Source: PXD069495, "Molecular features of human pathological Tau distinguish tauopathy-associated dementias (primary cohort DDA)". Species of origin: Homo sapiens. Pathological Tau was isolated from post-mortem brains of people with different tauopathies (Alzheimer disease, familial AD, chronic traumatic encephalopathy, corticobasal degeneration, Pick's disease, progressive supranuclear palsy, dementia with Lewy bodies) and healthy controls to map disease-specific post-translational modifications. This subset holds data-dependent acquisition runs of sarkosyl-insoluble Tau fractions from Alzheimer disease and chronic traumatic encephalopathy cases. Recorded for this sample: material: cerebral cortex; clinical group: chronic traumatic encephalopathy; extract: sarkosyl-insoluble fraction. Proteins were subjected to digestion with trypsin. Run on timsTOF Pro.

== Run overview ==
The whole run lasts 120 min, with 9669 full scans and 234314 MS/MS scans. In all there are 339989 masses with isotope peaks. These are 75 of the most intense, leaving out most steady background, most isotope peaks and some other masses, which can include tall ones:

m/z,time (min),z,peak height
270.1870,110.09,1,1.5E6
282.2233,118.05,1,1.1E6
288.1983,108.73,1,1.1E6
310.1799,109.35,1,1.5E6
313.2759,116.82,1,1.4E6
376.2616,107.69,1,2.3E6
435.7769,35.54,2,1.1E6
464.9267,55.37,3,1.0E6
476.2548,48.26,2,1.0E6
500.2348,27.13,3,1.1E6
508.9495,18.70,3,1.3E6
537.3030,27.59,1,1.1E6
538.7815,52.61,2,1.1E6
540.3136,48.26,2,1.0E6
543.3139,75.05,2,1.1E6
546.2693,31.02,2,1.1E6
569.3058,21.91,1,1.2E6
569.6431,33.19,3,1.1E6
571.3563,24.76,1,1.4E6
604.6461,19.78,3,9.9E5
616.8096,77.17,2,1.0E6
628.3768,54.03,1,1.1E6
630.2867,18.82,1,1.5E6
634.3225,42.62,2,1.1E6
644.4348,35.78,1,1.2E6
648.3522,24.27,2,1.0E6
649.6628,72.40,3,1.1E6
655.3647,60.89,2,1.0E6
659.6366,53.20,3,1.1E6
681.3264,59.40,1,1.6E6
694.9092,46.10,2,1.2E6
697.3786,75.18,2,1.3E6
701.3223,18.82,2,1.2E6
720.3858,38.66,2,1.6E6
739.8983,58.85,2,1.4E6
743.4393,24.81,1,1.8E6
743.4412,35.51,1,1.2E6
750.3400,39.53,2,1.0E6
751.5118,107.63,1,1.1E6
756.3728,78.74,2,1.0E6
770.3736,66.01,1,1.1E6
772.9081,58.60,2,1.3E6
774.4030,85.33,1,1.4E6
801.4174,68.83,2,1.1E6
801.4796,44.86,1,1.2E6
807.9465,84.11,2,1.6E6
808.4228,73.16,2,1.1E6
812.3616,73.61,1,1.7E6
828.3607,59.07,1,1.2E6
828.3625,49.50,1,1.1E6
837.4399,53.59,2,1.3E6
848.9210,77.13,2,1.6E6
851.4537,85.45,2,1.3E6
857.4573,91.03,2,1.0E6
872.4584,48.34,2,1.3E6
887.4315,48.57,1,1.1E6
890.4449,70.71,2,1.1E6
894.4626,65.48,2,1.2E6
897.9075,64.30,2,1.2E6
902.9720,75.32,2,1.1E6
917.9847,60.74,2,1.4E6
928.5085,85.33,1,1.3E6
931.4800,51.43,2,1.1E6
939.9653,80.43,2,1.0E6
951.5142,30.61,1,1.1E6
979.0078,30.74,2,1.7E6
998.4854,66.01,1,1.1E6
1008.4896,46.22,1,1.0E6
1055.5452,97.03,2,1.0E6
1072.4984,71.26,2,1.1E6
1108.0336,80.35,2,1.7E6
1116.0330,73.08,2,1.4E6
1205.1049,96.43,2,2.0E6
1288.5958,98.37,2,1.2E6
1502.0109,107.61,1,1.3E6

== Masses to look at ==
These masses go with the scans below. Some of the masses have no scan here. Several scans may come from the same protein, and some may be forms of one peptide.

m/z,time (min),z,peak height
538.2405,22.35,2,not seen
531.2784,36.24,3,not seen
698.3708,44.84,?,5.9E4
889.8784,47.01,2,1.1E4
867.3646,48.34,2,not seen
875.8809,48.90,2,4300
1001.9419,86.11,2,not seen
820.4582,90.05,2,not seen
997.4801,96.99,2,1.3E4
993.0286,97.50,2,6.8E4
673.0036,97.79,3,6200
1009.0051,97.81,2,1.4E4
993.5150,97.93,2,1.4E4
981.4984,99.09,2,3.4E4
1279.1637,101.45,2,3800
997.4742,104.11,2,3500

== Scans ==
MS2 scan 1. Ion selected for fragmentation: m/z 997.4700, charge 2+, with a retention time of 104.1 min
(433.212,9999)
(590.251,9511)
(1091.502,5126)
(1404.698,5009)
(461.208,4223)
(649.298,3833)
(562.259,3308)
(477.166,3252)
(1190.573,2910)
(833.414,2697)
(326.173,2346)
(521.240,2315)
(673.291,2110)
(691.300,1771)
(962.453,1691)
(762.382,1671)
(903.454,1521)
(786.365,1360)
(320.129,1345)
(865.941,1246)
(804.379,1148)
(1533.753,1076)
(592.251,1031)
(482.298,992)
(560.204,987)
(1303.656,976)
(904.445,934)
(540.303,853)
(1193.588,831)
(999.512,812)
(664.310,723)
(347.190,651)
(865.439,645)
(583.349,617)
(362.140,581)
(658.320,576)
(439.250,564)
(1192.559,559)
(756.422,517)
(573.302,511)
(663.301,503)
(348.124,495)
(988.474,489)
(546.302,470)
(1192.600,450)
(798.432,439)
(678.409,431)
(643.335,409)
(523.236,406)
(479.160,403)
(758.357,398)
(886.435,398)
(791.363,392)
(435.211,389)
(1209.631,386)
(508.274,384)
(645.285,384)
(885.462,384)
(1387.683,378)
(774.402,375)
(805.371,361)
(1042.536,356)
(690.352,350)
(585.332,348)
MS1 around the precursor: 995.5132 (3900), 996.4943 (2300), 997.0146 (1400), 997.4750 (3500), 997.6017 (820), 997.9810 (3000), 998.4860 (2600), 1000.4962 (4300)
Peaks accounted for: a4 433.212; b5 590.251; y9 1091.502; y12 1404.698; b4 461.208; y5 649.298; a5 562.259; int. C[Trioxidation]PVE 477.166; y10 1190.573; y7 833.414; int. PVE 326.173; y4 521.240; b6-H2O 673.291; b6 691.300; y8 962.453; y6 762.382; b8 903.454; b7-H2O 786.365; y15++ 13C 865.941; b7 804.379; y13 1533.753; y11 1303.656; int. PVETL 540.303; y3 347.190; y15++ 865.439; b3 362.140; a6 663.301; int. C[Trioxidation]PV 348.124; p-H2O++ 988.474; y11-H2O++ 643.335; y13-H2O++ 758.357; y12-NH3 1387.683
Best match: IC[Trioxidation]PVETLVEEAIQC[Propionamide]AEK
How sure: very likely
Could also be: none found

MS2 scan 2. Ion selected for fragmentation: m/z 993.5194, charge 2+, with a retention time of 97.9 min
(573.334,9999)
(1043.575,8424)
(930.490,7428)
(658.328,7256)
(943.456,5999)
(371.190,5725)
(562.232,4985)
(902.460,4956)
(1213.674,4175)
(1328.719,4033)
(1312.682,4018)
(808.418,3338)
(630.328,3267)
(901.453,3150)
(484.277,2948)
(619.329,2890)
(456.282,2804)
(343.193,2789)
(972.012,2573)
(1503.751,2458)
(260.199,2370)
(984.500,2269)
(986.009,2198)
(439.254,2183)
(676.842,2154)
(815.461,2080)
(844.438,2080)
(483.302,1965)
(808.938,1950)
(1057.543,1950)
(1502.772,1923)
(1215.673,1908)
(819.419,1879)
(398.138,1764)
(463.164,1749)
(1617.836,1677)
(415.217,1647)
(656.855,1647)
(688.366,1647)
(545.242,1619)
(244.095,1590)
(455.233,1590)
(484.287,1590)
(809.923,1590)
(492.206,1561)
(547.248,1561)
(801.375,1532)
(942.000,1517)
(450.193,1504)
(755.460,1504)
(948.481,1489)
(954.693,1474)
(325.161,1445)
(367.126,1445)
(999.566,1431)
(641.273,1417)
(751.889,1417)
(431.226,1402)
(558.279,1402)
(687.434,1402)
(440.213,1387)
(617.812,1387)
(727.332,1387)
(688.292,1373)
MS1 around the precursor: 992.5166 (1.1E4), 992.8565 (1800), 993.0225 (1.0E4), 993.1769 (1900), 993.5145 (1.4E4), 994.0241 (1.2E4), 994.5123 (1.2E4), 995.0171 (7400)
Peaks accounted for: y5 573.334; y9 1043.575; y8 930.490; b6 658.328; b9 943.456; b4 371.190; y11 1213.674; y12 1328.719; y14++ 808.418; a6 630.328; y16++ 901.453; b5 484.277; a5 456.282; y2 260.199; p-H2O++ 984.500; y7 815.461; y13 1502.772; y13++ 751.889
Best match: ALN[Deamidated]ALC[Propionamide]DGLIDELNQALK
How sure: very likely
Could also be: none found

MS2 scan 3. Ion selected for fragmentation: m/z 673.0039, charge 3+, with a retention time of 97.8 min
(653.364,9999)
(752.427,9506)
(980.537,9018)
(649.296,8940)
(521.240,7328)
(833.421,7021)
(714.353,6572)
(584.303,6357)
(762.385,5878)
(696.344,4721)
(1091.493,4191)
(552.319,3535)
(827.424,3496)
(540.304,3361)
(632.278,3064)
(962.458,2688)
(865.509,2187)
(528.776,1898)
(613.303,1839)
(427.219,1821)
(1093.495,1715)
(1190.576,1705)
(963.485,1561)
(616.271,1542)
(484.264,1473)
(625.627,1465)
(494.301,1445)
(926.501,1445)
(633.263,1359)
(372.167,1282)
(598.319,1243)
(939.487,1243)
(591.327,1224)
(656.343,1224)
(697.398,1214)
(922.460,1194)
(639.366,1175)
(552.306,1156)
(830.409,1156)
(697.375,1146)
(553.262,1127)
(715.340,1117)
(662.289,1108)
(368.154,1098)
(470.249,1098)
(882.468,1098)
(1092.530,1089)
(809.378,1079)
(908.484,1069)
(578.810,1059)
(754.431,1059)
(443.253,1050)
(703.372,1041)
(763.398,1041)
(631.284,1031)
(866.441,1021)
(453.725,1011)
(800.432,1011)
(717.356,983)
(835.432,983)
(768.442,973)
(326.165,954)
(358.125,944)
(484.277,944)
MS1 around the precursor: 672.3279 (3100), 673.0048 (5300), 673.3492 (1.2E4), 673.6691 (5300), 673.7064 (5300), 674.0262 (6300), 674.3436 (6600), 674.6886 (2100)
Relative to scan 1, the neutral mass is about 23.06 Da heavier. Shared peaks include that scan's y4, y5, y6, y7, y8, y9 and y10. Shifted by that mass: scan 1's b4 to 484.264, b5 to 613.303, b6 to 714.353, b7 to 827.424, b8 to 926.501.
Peaks accounted for: y5 649.296; y4 521.240; y7 833.421; b6 714.353; y6 762.385; b6-H2O 696.344; y9 1091.493; b7 827.424; int. PVETL 540.304; y5-NH3 632.278; y8 962.458; b5 613.303; int. PVET 427.219; y10 1190.576; b4 484.264; b8 926.501; b8-H2O 908.484; int. VETL 443.253; y5-H2O 631.284
Best match: IC[Propionamide]PVETLVEEAIQC[Propionamide]AEK
How sure: near certain
Could also be: none found
Probable second peptide in the scan: VQENLLANGVDLVTYITR/3 at m/z 673.37, with y4 552.319; b5 584.303; y5 653.364; y6 752.427; b8 882.468; b9 939.487; y8 980.537

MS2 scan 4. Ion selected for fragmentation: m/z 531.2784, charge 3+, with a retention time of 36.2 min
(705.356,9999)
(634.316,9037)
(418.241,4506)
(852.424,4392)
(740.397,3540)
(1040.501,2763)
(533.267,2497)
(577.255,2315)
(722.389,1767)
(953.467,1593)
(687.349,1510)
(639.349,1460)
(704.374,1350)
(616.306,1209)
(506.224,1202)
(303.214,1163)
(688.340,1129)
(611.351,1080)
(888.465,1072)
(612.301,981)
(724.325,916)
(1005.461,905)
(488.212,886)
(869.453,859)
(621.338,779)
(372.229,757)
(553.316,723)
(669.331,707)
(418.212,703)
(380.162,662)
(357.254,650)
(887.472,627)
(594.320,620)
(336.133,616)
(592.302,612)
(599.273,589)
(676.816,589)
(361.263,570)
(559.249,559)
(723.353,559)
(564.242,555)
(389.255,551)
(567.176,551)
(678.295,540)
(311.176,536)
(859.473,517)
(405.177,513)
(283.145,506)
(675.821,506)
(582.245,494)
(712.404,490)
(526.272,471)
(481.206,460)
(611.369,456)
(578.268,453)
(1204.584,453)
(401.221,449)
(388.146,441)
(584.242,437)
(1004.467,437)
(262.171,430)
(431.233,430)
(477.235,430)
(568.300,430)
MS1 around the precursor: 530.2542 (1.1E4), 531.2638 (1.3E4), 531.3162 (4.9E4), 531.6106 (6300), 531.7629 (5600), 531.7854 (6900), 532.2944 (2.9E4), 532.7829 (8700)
Peaks accounted for: y6 705.356; y5 634.316; y3 418.241; y7 852.424; b6 740.397; y9 1040.501; y4 533.267; b6-H2O 722.389; y8 953.467; y6-H2O 687.349; b5 639.349; y5-H2O 616.306; y2 303.214; a5 611.351; int. TDDR 488.212; b7-H2O 869.453; b5-H2O 621.338; b3-NH3 372.229; b7 887.472; a3 361.263; b12++ 723.353; b3 389.255; b5-H2O++ 311.176; a7 859.473; y11++ 675.821; a6 712.404; y8++ 477.235
Best match: KLFYSTFATDDRK
How sure: near certain
Could also be: none found

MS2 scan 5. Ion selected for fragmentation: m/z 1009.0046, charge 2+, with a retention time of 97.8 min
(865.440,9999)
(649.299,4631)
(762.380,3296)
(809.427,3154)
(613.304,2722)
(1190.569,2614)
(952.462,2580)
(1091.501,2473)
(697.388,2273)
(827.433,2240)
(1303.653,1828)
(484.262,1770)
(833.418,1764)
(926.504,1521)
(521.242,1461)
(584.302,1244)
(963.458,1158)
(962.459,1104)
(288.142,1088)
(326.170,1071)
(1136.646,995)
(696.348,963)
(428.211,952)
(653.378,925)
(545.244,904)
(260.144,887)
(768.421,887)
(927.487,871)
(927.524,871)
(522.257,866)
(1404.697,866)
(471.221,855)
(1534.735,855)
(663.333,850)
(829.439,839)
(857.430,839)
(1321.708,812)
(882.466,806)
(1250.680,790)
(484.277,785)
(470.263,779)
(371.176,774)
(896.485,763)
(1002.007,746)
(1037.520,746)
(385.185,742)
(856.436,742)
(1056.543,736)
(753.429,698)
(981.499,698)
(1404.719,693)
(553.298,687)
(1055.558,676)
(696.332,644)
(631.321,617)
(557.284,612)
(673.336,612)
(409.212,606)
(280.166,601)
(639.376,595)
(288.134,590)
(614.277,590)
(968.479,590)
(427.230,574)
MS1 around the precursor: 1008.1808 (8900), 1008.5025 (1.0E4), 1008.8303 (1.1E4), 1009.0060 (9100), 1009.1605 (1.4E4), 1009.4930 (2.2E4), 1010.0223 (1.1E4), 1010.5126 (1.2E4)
The same neutral mass as scan 3, at another charge and at about the same time. Recurring here: that scan's b8, y4, y5, y6, y7, y8, y9 and y10.
Peaks accounted for: y15++ 865.440; y5 649.299; y6 762.380; b7-H2O 809.427; b5 613.304; y10 1190.569; y16++ 952.462; y9 1091.501; b7 827.433; y11 1303.653; b4 484.262; y7 833.418; b8 926.504; y4 521.242; y8 13C 963.458; y8 962.459; b2 288.142; int. PVE 326.170; a2 260.144; y12 1404.697; int. C[Propionamide]PV 371.176; b9-H2O 1037.520; b3 385.185; y15-H2O++ 856.436; b9 1055.558; b6-H2O 696.332; int. PVETLV 639.376
Best match: IC[Propionamide]PVETLVEEAIQC[Propionamide]AEK
How sure: near certain
Could also be: none found
Probable second peptide in the scan: VQENLLANGVDLVTYITR/2 at m/z 1009.55, with b4 471.221; b5 584.302; b6 697.388; b7 768.421; b8 882.466; y11 1250.680; y12 1321.708

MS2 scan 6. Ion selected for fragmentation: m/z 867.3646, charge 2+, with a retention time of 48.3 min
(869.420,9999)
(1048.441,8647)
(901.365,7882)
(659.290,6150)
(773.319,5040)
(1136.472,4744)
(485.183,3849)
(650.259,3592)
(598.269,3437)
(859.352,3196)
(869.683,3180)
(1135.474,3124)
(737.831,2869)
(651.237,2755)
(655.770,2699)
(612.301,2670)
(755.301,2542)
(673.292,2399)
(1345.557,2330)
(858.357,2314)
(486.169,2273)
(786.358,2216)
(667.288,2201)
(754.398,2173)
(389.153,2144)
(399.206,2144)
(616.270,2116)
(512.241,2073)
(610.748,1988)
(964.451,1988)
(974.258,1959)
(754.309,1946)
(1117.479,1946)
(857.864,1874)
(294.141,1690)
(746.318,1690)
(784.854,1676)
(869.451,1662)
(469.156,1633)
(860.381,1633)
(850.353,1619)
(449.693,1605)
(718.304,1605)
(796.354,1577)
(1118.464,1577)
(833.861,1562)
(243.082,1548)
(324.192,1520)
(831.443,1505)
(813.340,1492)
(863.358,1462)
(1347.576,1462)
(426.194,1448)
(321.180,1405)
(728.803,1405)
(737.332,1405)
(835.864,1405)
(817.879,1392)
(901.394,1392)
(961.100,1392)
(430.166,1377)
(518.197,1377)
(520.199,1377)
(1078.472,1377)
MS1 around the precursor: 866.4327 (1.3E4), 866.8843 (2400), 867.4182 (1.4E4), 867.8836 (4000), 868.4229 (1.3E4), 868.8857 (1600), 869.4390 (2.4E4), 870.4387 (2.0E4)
Peaks accounted for: none made
Best match: unassigned

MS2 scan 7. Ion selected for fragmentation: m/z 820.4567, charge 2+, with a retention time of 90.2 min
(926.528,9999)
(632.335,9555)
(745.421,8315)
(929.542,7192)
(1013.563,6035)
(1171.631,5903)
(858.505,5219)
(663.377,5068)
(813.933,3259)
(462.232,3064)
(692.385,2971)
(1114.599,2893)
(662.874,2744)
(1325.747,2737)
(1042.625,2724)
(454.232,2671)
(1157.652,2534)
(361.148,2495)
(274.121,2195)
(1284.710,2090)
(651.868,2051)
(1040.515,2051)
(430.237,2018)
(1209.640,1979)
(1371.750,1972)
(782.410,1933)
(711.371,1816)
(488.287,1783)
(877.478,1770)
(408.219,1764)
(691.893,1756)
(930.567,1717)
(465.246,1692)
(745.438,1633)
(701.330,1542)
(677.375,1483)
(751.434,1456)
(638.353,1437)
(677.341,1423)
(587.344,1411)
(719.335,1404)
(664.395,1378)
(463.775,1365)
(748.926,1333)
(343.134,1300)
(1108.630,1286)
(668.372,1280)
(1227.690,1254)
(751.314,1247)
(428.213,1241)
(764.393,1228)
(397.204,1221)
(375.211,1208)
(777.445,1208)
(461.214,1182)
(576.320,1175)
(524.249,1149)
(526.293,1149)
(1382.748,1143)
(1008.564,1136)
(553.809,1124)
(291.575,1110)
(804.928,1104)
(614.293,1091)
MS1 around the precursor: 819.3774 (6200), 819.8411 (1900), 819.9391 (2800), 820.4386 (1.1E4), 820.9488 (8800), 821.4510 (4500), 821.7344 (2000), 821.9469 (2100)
Peaks accounted for: y6 632.335; y7 745.421; y9 929.542; y8 858.505; y13++ 663.377; y4 462.232; y13 1325.747; y10 1042.625; y11 1157.652; b9 782.410; b8 711.371; b10-H2O 877.478; y14++ 691.893; b6-H2O 465.246; b9-H2O 764.393; y14 1382.748; b11 1008.564
Best match: SGLGPADLALLGLSAER
How sure: near certain
Could also be: none found

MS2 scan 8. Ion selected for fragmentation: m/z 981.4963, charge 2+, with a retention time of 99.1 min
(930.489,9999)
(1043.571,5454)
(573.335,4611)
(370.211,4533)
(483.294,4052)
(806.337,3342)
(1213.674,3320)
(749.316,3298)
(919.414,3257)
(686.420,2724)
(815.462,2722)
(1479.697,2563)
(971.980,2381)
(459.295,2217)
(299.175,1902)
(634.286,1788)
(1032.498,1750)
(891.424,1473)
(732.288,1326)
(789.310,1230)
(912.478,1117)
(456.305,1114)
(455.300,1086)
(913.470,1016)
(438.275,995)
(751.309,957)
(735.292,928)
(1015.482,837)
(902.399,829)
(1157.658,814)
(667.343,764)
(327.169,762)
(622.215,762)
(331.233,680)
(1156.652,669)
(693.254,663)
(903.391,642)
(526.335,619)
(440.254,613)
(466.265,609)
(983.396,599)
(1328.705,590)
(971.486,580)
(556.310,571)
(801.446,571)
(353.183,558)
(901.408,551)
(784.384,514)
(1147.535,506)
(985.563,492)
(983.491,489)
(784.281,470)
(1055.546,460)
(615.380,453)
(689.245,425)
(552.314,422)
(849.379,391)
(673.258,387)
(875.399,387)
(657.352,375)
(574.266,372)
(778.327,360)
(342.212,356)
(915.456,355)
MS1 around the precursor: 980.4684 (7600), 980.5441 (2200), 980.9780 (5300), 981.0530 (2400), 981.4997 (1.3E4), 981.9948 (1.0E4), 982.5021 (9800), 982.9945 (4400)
Against scan 2, this peptide measures about 24.05 Da lighter. Recurring here: that scan's y5, y7, y8, y9, y11 and y12. Moved by the same mass: scan 2's b6 to 634.286, b9 to 919.414.
Peaks accounted for: y8 930.489; y9 1043.571; y5 573.335; b4 370.211; b5 483.294; b8 806.337; y11 1213.674; b7 749.316; b9 919.414; y6 686.420; y7 815.462; y13 1479.697; y4 459.295; b3 299.175; b6 634.286; b10 1032.498; a9 891.424; b7-NH3 732.288; b8-NH3 789.310; y8-H2O 912.478; a5 455.300; y8-NH3 913.470; b10-NH3 1015.482; b9-NH3 902.399; y10 13C 1157.658; y3 331.233; y10 1156.652; b5-NH3 466.265; y12 1328.705; y5-NH3 556.310; b4-NH3 353.183; b9-H2O 901.408; b11 1147.535; a4 342.212
Best match: ALNALC[Trioxidation]DGLIDELNQALK
How sure: very likely
Could also be: none found

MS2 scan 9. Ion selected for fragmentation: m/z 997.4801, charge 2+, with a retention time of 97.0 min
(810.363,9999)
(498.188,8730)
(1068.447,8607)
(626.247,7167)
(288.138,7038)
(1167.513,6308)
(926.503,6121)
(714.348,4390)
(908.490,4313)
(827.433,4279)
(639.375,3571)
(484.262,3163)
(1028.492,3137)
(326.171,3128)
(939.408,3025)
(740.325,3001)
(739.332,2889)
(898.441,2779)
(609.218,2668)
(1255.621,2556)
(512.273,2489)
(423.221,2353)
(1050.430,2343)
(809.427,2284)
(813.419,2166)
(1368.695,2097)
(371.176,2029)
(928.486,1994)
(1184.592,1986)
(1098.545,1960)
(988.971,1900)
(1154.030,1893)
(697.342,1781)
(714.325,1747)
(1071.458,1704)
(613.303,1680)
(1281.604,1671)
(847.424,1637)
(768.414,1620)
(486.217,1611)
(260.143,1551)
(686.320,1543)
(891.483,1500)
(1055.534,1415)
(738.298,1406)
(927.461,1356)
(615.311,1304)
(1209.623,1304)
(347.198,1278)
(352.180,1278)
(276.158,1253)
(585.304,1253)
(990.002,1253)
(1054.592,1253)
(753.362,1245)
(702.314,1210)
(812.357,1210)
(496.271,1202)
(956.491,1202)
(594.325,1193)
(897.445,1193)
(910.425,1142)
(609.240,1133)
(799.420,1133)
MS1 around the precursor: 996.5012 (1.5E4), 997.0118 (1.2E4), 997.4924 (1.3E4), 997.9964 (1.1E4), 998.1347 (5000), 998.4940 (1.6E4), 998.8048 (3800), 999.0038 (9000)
Against scan 3, the neutral mass is about 23.04 Da lighter. The peaks in common include that scan's b4, b5, b6, b7 and b8. Moved by the same mass: that scan's y4 to 498.188, y5 to 626.247, y6 to 739.332, y7 to 810.363, y8 to 939.408.
Peaks accounted for: y7 810.363; y4 498.188; y9 1068.447; y5 626.247; b2 288.138; y10 1167.513; b8 926.503; b6 714.348; b8-H2O 908.490; b7 827.433; int. PVETLV 639.375; b4 484.262; int. PVE 326.171; y8 939.408; y6 739.332; y5-NH3 609.218; b11 1255.621; y9-H2O 1050.430; b7-H2O 809.427; b12 1368.695; int. C[Propionamide]PV 371.176; b10 1184.592; p-NH3++ 988.971; b5 613.303; a2 260.143; b9 1055.534; y3 347.198; y2 276.158; a5 585.304
Best match: IC[Propionamide]PVETLVEEAIQC[Trioxidation]AEK
How sure: very likely
Could also be: none found

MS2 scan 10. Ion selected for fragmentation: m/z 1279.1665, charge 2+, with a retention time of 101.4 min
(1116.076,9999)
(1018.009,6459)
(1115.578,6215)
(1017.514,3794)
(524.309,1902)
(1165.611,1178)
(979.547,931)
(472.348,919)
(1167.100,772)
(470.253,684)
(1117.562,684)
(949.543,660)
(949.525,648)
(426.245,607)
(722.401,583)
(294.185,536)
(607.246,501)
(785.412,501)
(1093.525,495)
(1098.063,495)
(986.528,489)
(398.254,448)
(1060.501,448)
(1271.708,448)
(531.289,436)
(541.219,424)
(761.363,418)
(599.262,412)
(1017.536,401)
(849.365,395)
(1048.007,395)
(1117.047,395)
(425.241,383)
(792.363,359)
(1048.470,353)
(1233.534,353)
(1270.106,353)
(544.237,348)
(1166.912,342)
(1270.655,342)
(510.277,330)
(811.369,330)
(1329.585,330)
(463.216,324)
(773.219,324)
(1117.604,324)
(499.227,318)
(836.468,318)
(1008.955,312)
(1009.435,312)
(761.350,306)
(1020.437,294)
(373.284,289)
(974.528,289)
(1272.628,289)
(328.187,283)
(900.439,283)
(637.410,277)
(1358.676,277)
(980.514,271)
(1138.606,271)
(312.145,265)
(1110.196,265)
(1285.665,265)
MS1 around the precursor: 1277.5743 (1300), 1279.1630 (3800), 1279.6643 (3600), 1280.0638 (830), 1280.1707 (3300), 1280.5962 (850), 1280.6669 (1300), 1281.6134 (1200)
Peaks accounted for: y20++ 13C 1116.076; y18++ 13C 1018.009; y20++ 1115.578; y18++ 1017.514; b5 524.309; y9 979.547; y4 472.348; b9 949.543; b7 722.401; b4 425.241; p-NH3++ 1270.655; y3 373.284; b3 328.187
Best match: DLVPVPTNLYGDFFTGDAYVILK
How sure: likely
Could also be: none found

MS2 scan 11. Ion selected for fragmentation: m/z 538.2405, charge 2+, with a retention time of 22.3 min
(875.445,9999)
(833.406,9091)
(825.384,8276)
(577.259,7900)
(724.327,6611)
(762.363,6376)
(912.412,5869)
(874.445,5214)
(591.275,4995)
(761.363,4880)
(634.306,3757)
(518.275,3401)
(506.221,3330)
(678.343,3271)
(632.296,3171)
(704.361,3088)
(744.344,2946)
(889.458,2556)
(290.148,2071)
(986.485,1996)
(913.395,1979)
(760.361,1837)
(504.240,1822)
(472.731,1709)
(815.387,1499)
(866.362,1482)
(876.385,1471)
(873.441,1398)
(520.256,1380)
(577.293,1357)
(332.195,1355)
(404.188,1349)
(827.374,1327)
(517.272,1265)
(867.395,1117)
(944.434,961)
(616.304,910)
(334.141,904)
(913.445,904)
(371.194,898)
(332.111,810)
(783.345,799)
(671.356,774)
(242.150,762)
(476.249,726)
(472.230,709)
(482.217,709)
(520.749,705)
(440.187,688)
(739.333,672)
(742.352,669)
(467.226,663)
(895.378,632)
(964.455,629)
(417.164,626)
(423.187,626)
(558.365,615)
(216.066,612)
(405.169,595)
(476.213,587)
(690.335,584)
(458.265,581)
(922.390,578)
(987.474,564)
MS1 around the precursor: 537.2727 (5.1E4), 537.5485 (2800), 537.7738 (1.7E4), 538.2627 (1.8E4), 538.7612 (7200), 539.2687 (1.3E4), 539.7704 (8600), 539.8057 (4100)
Peaks accounted for: y7 825.384; y5 577.259; y6 724.327; y8 912.412; y4 506.221; y2 290.148; y7-H2O++ 404.188; b3-H2O 334.141; int. TDD 332.111; y8-NH3 895.378; y3 405.169
Best match: YSTFATDDR
How sure: near certain
Could also be: none found

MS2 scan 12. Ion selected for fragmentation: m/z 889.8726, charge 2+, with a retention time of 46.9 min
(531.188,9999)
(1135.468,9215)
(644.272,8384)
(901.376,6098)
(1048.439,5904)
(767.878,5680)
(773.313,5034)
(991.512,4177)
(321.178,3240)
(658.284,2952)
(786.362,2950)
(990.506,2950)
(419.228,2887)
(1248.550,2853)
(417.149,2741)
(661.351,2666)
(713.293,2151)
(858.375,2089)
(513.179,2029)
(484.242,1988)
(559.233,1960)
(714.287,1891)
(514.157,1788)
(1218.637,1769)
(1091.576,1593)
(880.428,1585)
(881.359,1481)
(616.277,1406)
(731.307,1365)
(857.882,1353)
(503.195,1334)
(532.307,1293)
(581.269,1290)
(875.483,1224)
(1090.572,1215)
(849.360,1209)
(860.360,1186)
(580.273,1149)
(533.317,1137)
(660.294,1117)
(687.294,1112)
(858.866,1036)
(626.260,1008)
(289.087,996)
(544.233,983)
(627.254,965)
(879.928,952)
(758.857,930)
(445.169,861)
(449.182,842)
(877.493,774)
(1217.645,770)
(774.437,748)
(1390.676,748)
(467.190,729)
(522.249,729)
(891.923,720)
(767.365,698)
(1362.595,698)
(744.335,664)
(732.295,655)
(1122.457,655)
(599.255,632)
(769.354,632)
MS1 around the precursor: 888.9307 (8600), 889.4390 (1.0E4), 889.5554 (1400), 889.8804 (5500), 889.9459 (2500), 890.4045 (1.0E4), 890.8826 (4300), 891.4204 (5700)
Peaks accounted for: b4 531.188; y9 1135.468; b5 644.272; y7 901.376; y8 1048.439; y6 773.313; y3 321.178; y5 658.284; y10 1248.550; b3 417.149; b6-H2O 713.293; b4-H2O 513.179; y4 484.242; y9-H2O++ 559.233; b6-NH3 714.287; b4-NH3 514.157; p-NH3++ 881.359; y10-NH3++ 616.277; b6 731.307; a4 503.195; b7-H2O 860.360; b5-H2O 626.260; b2 289.087; b5-NH3 627.254; y11 1362.595
Best match: [Formyl]-EMQNLSFQDC[Propionamide]YSSK
How sure: very likely
Could also be: none found

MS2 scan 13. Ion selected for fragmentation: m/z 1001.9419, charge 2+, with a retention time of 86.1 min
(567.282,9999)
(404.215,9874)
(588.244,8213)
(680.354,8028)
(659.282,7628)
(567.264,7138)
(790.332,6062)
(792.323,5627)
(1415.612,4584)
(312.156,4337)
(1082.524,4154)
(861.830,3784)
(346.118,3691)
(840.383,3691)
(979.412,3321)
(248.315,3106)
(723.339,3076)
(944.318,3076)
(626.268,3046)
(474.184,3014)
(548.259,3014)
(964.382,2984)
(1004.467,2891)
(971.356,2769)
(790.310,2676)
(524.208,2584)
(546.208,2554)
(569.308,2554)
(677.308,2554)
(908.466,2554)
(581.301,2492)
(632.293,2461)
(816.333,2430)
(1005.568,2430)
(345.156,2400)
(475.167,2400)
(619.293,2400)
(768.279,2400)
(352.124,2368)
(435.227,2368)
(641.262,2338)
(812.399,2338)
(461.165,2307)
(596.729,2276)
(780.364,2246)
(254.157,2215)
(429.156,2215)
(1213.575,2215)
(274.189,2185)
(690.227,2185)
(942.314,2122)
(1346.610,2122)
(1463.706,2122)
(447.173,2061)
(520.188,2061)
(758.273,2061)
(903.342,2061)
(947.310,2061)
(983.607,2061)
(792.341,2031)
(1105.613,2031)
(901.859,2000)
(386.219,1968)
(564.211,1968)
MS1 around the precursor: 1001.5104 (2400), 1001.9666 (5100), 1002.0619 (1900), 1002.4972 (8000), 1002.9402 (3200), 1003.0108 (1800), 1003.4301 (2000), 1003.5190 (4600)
Peaks accounted for: y5 567.282; y4 404.215; b6 588.244; y6 680.354; b7 659.282; b8 790.332; y12 1415.612; y9 1082.524; b4 346.118; y8 908.466; b5 475.167; b7-H2O 641.262; y10 1213.575; b9-H2O 903.342
Best match: GGGC[Propionamide]ELAMMC[Propionamide]DIIYAGEK
How sure: near certain
Could also be: none found

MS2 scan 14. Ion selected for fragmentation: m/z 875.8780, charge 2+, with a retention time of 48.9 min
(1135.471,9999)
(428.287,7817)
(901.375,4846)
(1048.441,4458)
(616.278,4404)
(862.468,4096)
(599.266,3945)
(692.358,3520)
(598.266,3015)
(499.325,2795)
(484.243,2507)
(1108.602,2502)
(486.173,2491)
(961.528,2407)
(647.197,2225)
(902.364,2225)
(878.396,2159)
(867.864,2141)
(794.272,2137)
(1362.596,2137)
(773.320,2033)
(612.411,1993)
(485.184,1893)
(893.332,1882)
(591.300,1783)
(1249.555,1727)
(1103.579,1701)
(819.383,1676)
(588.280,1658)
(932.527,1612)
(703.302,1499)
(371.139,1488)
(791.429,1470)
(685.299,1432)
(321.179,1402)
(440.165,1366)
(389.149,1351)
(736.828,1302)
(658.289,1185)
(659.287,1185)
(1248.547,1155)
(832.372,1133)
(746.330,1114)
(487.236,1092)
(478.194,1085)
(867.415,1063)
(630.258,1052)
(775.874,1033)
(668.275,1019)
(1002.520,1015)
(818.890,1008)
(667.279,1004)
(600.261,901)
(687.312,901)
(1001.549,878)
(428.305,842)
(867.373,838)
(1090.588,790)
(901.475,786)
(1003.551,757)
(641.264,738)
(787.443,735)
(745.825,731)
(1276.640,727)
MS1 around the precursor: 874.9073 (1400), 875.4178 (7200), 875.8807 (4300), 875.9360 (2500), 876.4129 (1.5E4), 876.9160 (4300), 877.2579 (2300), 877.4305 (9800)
Compared with scan 12, this peptide measures about 27.99 Da lighter. The peaks in common include that scan's y4, y5, y6, y7, y8, y9, y10 and y11. Shifted by that mass: that scan's b3 to 389.149, b5 to 616.278, b6 to 703.302.
Peaks accounted for: y9 1135.471; y7 901.375; y8 1048.441; b5 616.278; b5-H2O 598.266; y4 484.243; b4-NH3 486.173; y11 1362.596; y6 773.320; b4-H2O 485.184; y10 13C 1249.555; a5 588.280; b6 703.302; b3-H2O 371.139; b6-H2O 685.299; y3 321.179; b3 389.149; y12-H2O++ 736.828; y5 658.289; y10 1248.547; b7-H2O 832.372; y12++ 13C 746.330; int. MQNL 487.236; int. SFQD 478.194; p-NH3++ 867.373; y5-NH3 641.264; y12++ 745.825
Best match: EMQNLSFQDC[Propionamide]YSSK
How sure: near certain
Could also be: none found

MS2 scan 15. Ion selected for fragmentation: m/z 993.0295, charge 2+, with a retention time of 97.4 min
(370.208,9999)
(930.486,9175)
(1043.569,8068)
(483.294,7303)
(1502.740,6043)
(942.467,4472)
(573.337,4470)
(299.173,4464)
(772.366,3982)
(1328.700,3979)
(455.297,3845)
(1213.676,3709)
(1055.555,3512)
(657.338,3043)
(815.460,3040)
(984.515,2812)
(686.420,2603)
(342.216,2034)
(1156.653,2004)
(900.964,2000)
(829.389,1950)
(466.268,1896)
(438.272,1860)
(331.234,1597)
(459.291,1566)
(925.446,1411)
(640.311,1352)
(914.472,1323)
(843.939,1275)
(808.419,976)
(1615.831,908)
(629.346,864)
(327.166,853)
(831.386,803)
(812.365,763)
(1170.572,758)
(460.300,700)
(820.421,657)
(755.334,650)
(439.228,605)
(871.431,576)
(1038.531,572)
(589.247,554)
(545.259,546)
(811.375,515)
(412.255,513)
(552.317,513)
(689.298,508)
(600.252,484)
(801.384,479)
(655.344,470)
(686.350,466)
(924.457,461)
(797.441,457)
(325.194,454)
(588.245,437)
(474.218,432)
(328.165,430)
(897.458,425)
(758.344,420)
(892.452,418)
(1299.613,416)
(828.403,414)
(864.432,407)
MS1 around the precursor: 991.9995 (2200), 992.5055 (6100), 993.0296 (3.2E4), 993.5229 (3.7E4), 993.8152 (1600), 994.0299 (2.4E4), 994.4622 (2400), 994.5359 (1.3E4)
Against scan 2, this peptide measures about 0.98 Da lighter. The peaks in common include scan 2's y5, y7, y8, y9, y11, y12, y13 and y14++. Moved by the same mass, divided by the ion's charge: that scan's b4 to 370.208, b5 to 483.294, b6 to 657.338, b9 to 942.467, y16++ to 900.964.
Peaks accounted for: b4 370.208; y8 930.486; y9 1043.569; b5 483.294; y13 1502.740; b9 942.467; y5 573.337; b3 299.173; b7 772.366; y12 1328.700; a5 455.297; y11 1213.676; b10 1055.555; b6 657.338; y7 815.460; p-NH3++ 984.515; y6 686.420; y10 1156.653; y16++ 900.964; b8 829.389; b5-NH3 466.268; y3 331.234; y4 459.291; b9-NH3 925.446; b6-NH3 640.311; a9 914.472; y15++ 843.939; y14++ 808.419; y14 1615.831; a6 629.346; b8-NH3 812.365; b11 1170.572; b7-NH3 755.334; b10-NH3 1038.531; b8-H2O 811.375; int. LNAL 412.255; b9-H2O 924.457; y7-H2O 797.441; y16-NH3++ 892.452; b12 1299.613
Best match: ALNALC[Propionamide]DGLIDELNQALK
How sure: near certain
Could also be: none found

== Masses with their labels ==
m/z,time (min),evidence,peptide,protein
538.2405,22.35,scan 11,YSTFATDDR,ECHS1
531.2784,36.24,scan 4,KLFYSTFATDDRK,ECHS1
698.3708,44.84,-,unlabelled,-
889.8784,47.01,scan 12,[Formyl]-EMQNLSFQDC[Propionamide]YSSK,ECHS1
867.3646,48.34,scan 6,unlabelled,-
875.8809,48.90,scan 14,EMQNLSFQDC[Propionamide]YSSK,ECHS1
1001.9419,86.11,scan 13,GGGC[Propionamide]ELAMMC[Propionamide]DIIYAGEK,ECHS1
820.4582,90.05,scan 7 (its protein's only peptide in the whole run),SGLGPADLALLGLSAER,EEF1D (rests on one peptide)
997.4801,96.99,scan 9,IC[Propionamide]PVETLVEEAIQC[Trioxidation]AEK,ECHS1
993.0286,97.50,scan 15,ALNALC[Propionamide]DGLIDELNQALK,ECHS1
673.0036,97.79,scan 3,IC[Propionamide]PVETLVEEAIQC[Propionamide]AEK,ECHS1
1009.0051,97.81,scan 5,IC[Propionamide]PVETLVEEAIQC[Propionamide]AEK,ECHS1
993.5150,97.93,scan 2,ALN[Deamidated]ALC[Propionamide]DGLIDELNQALK,ECHS1
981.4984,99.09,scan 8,ALNALC[Trioxidation]DGLIDELNQALK,ECHS1
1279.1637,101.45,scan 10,DLVPVPTNLYGDFFTGDAYVILK (uncertain),"GSN, if the peptide is right"
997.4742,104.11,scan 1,IC[Trioxidation]PVETLVEEAIQC[Propionamide]AEK,ECHS1

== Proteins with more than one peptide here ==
- Scans 1, 2, 3, 4, 5, 8, 9, 11, 12, 13, 14 and 15: 6 peptides of Enoyl-CoA hydratase, mitochondrial (ECHS1, P30084). These scans cover residues 57-74, 102-115, 140-157, 212-228 and 261-273 of its 290 residues.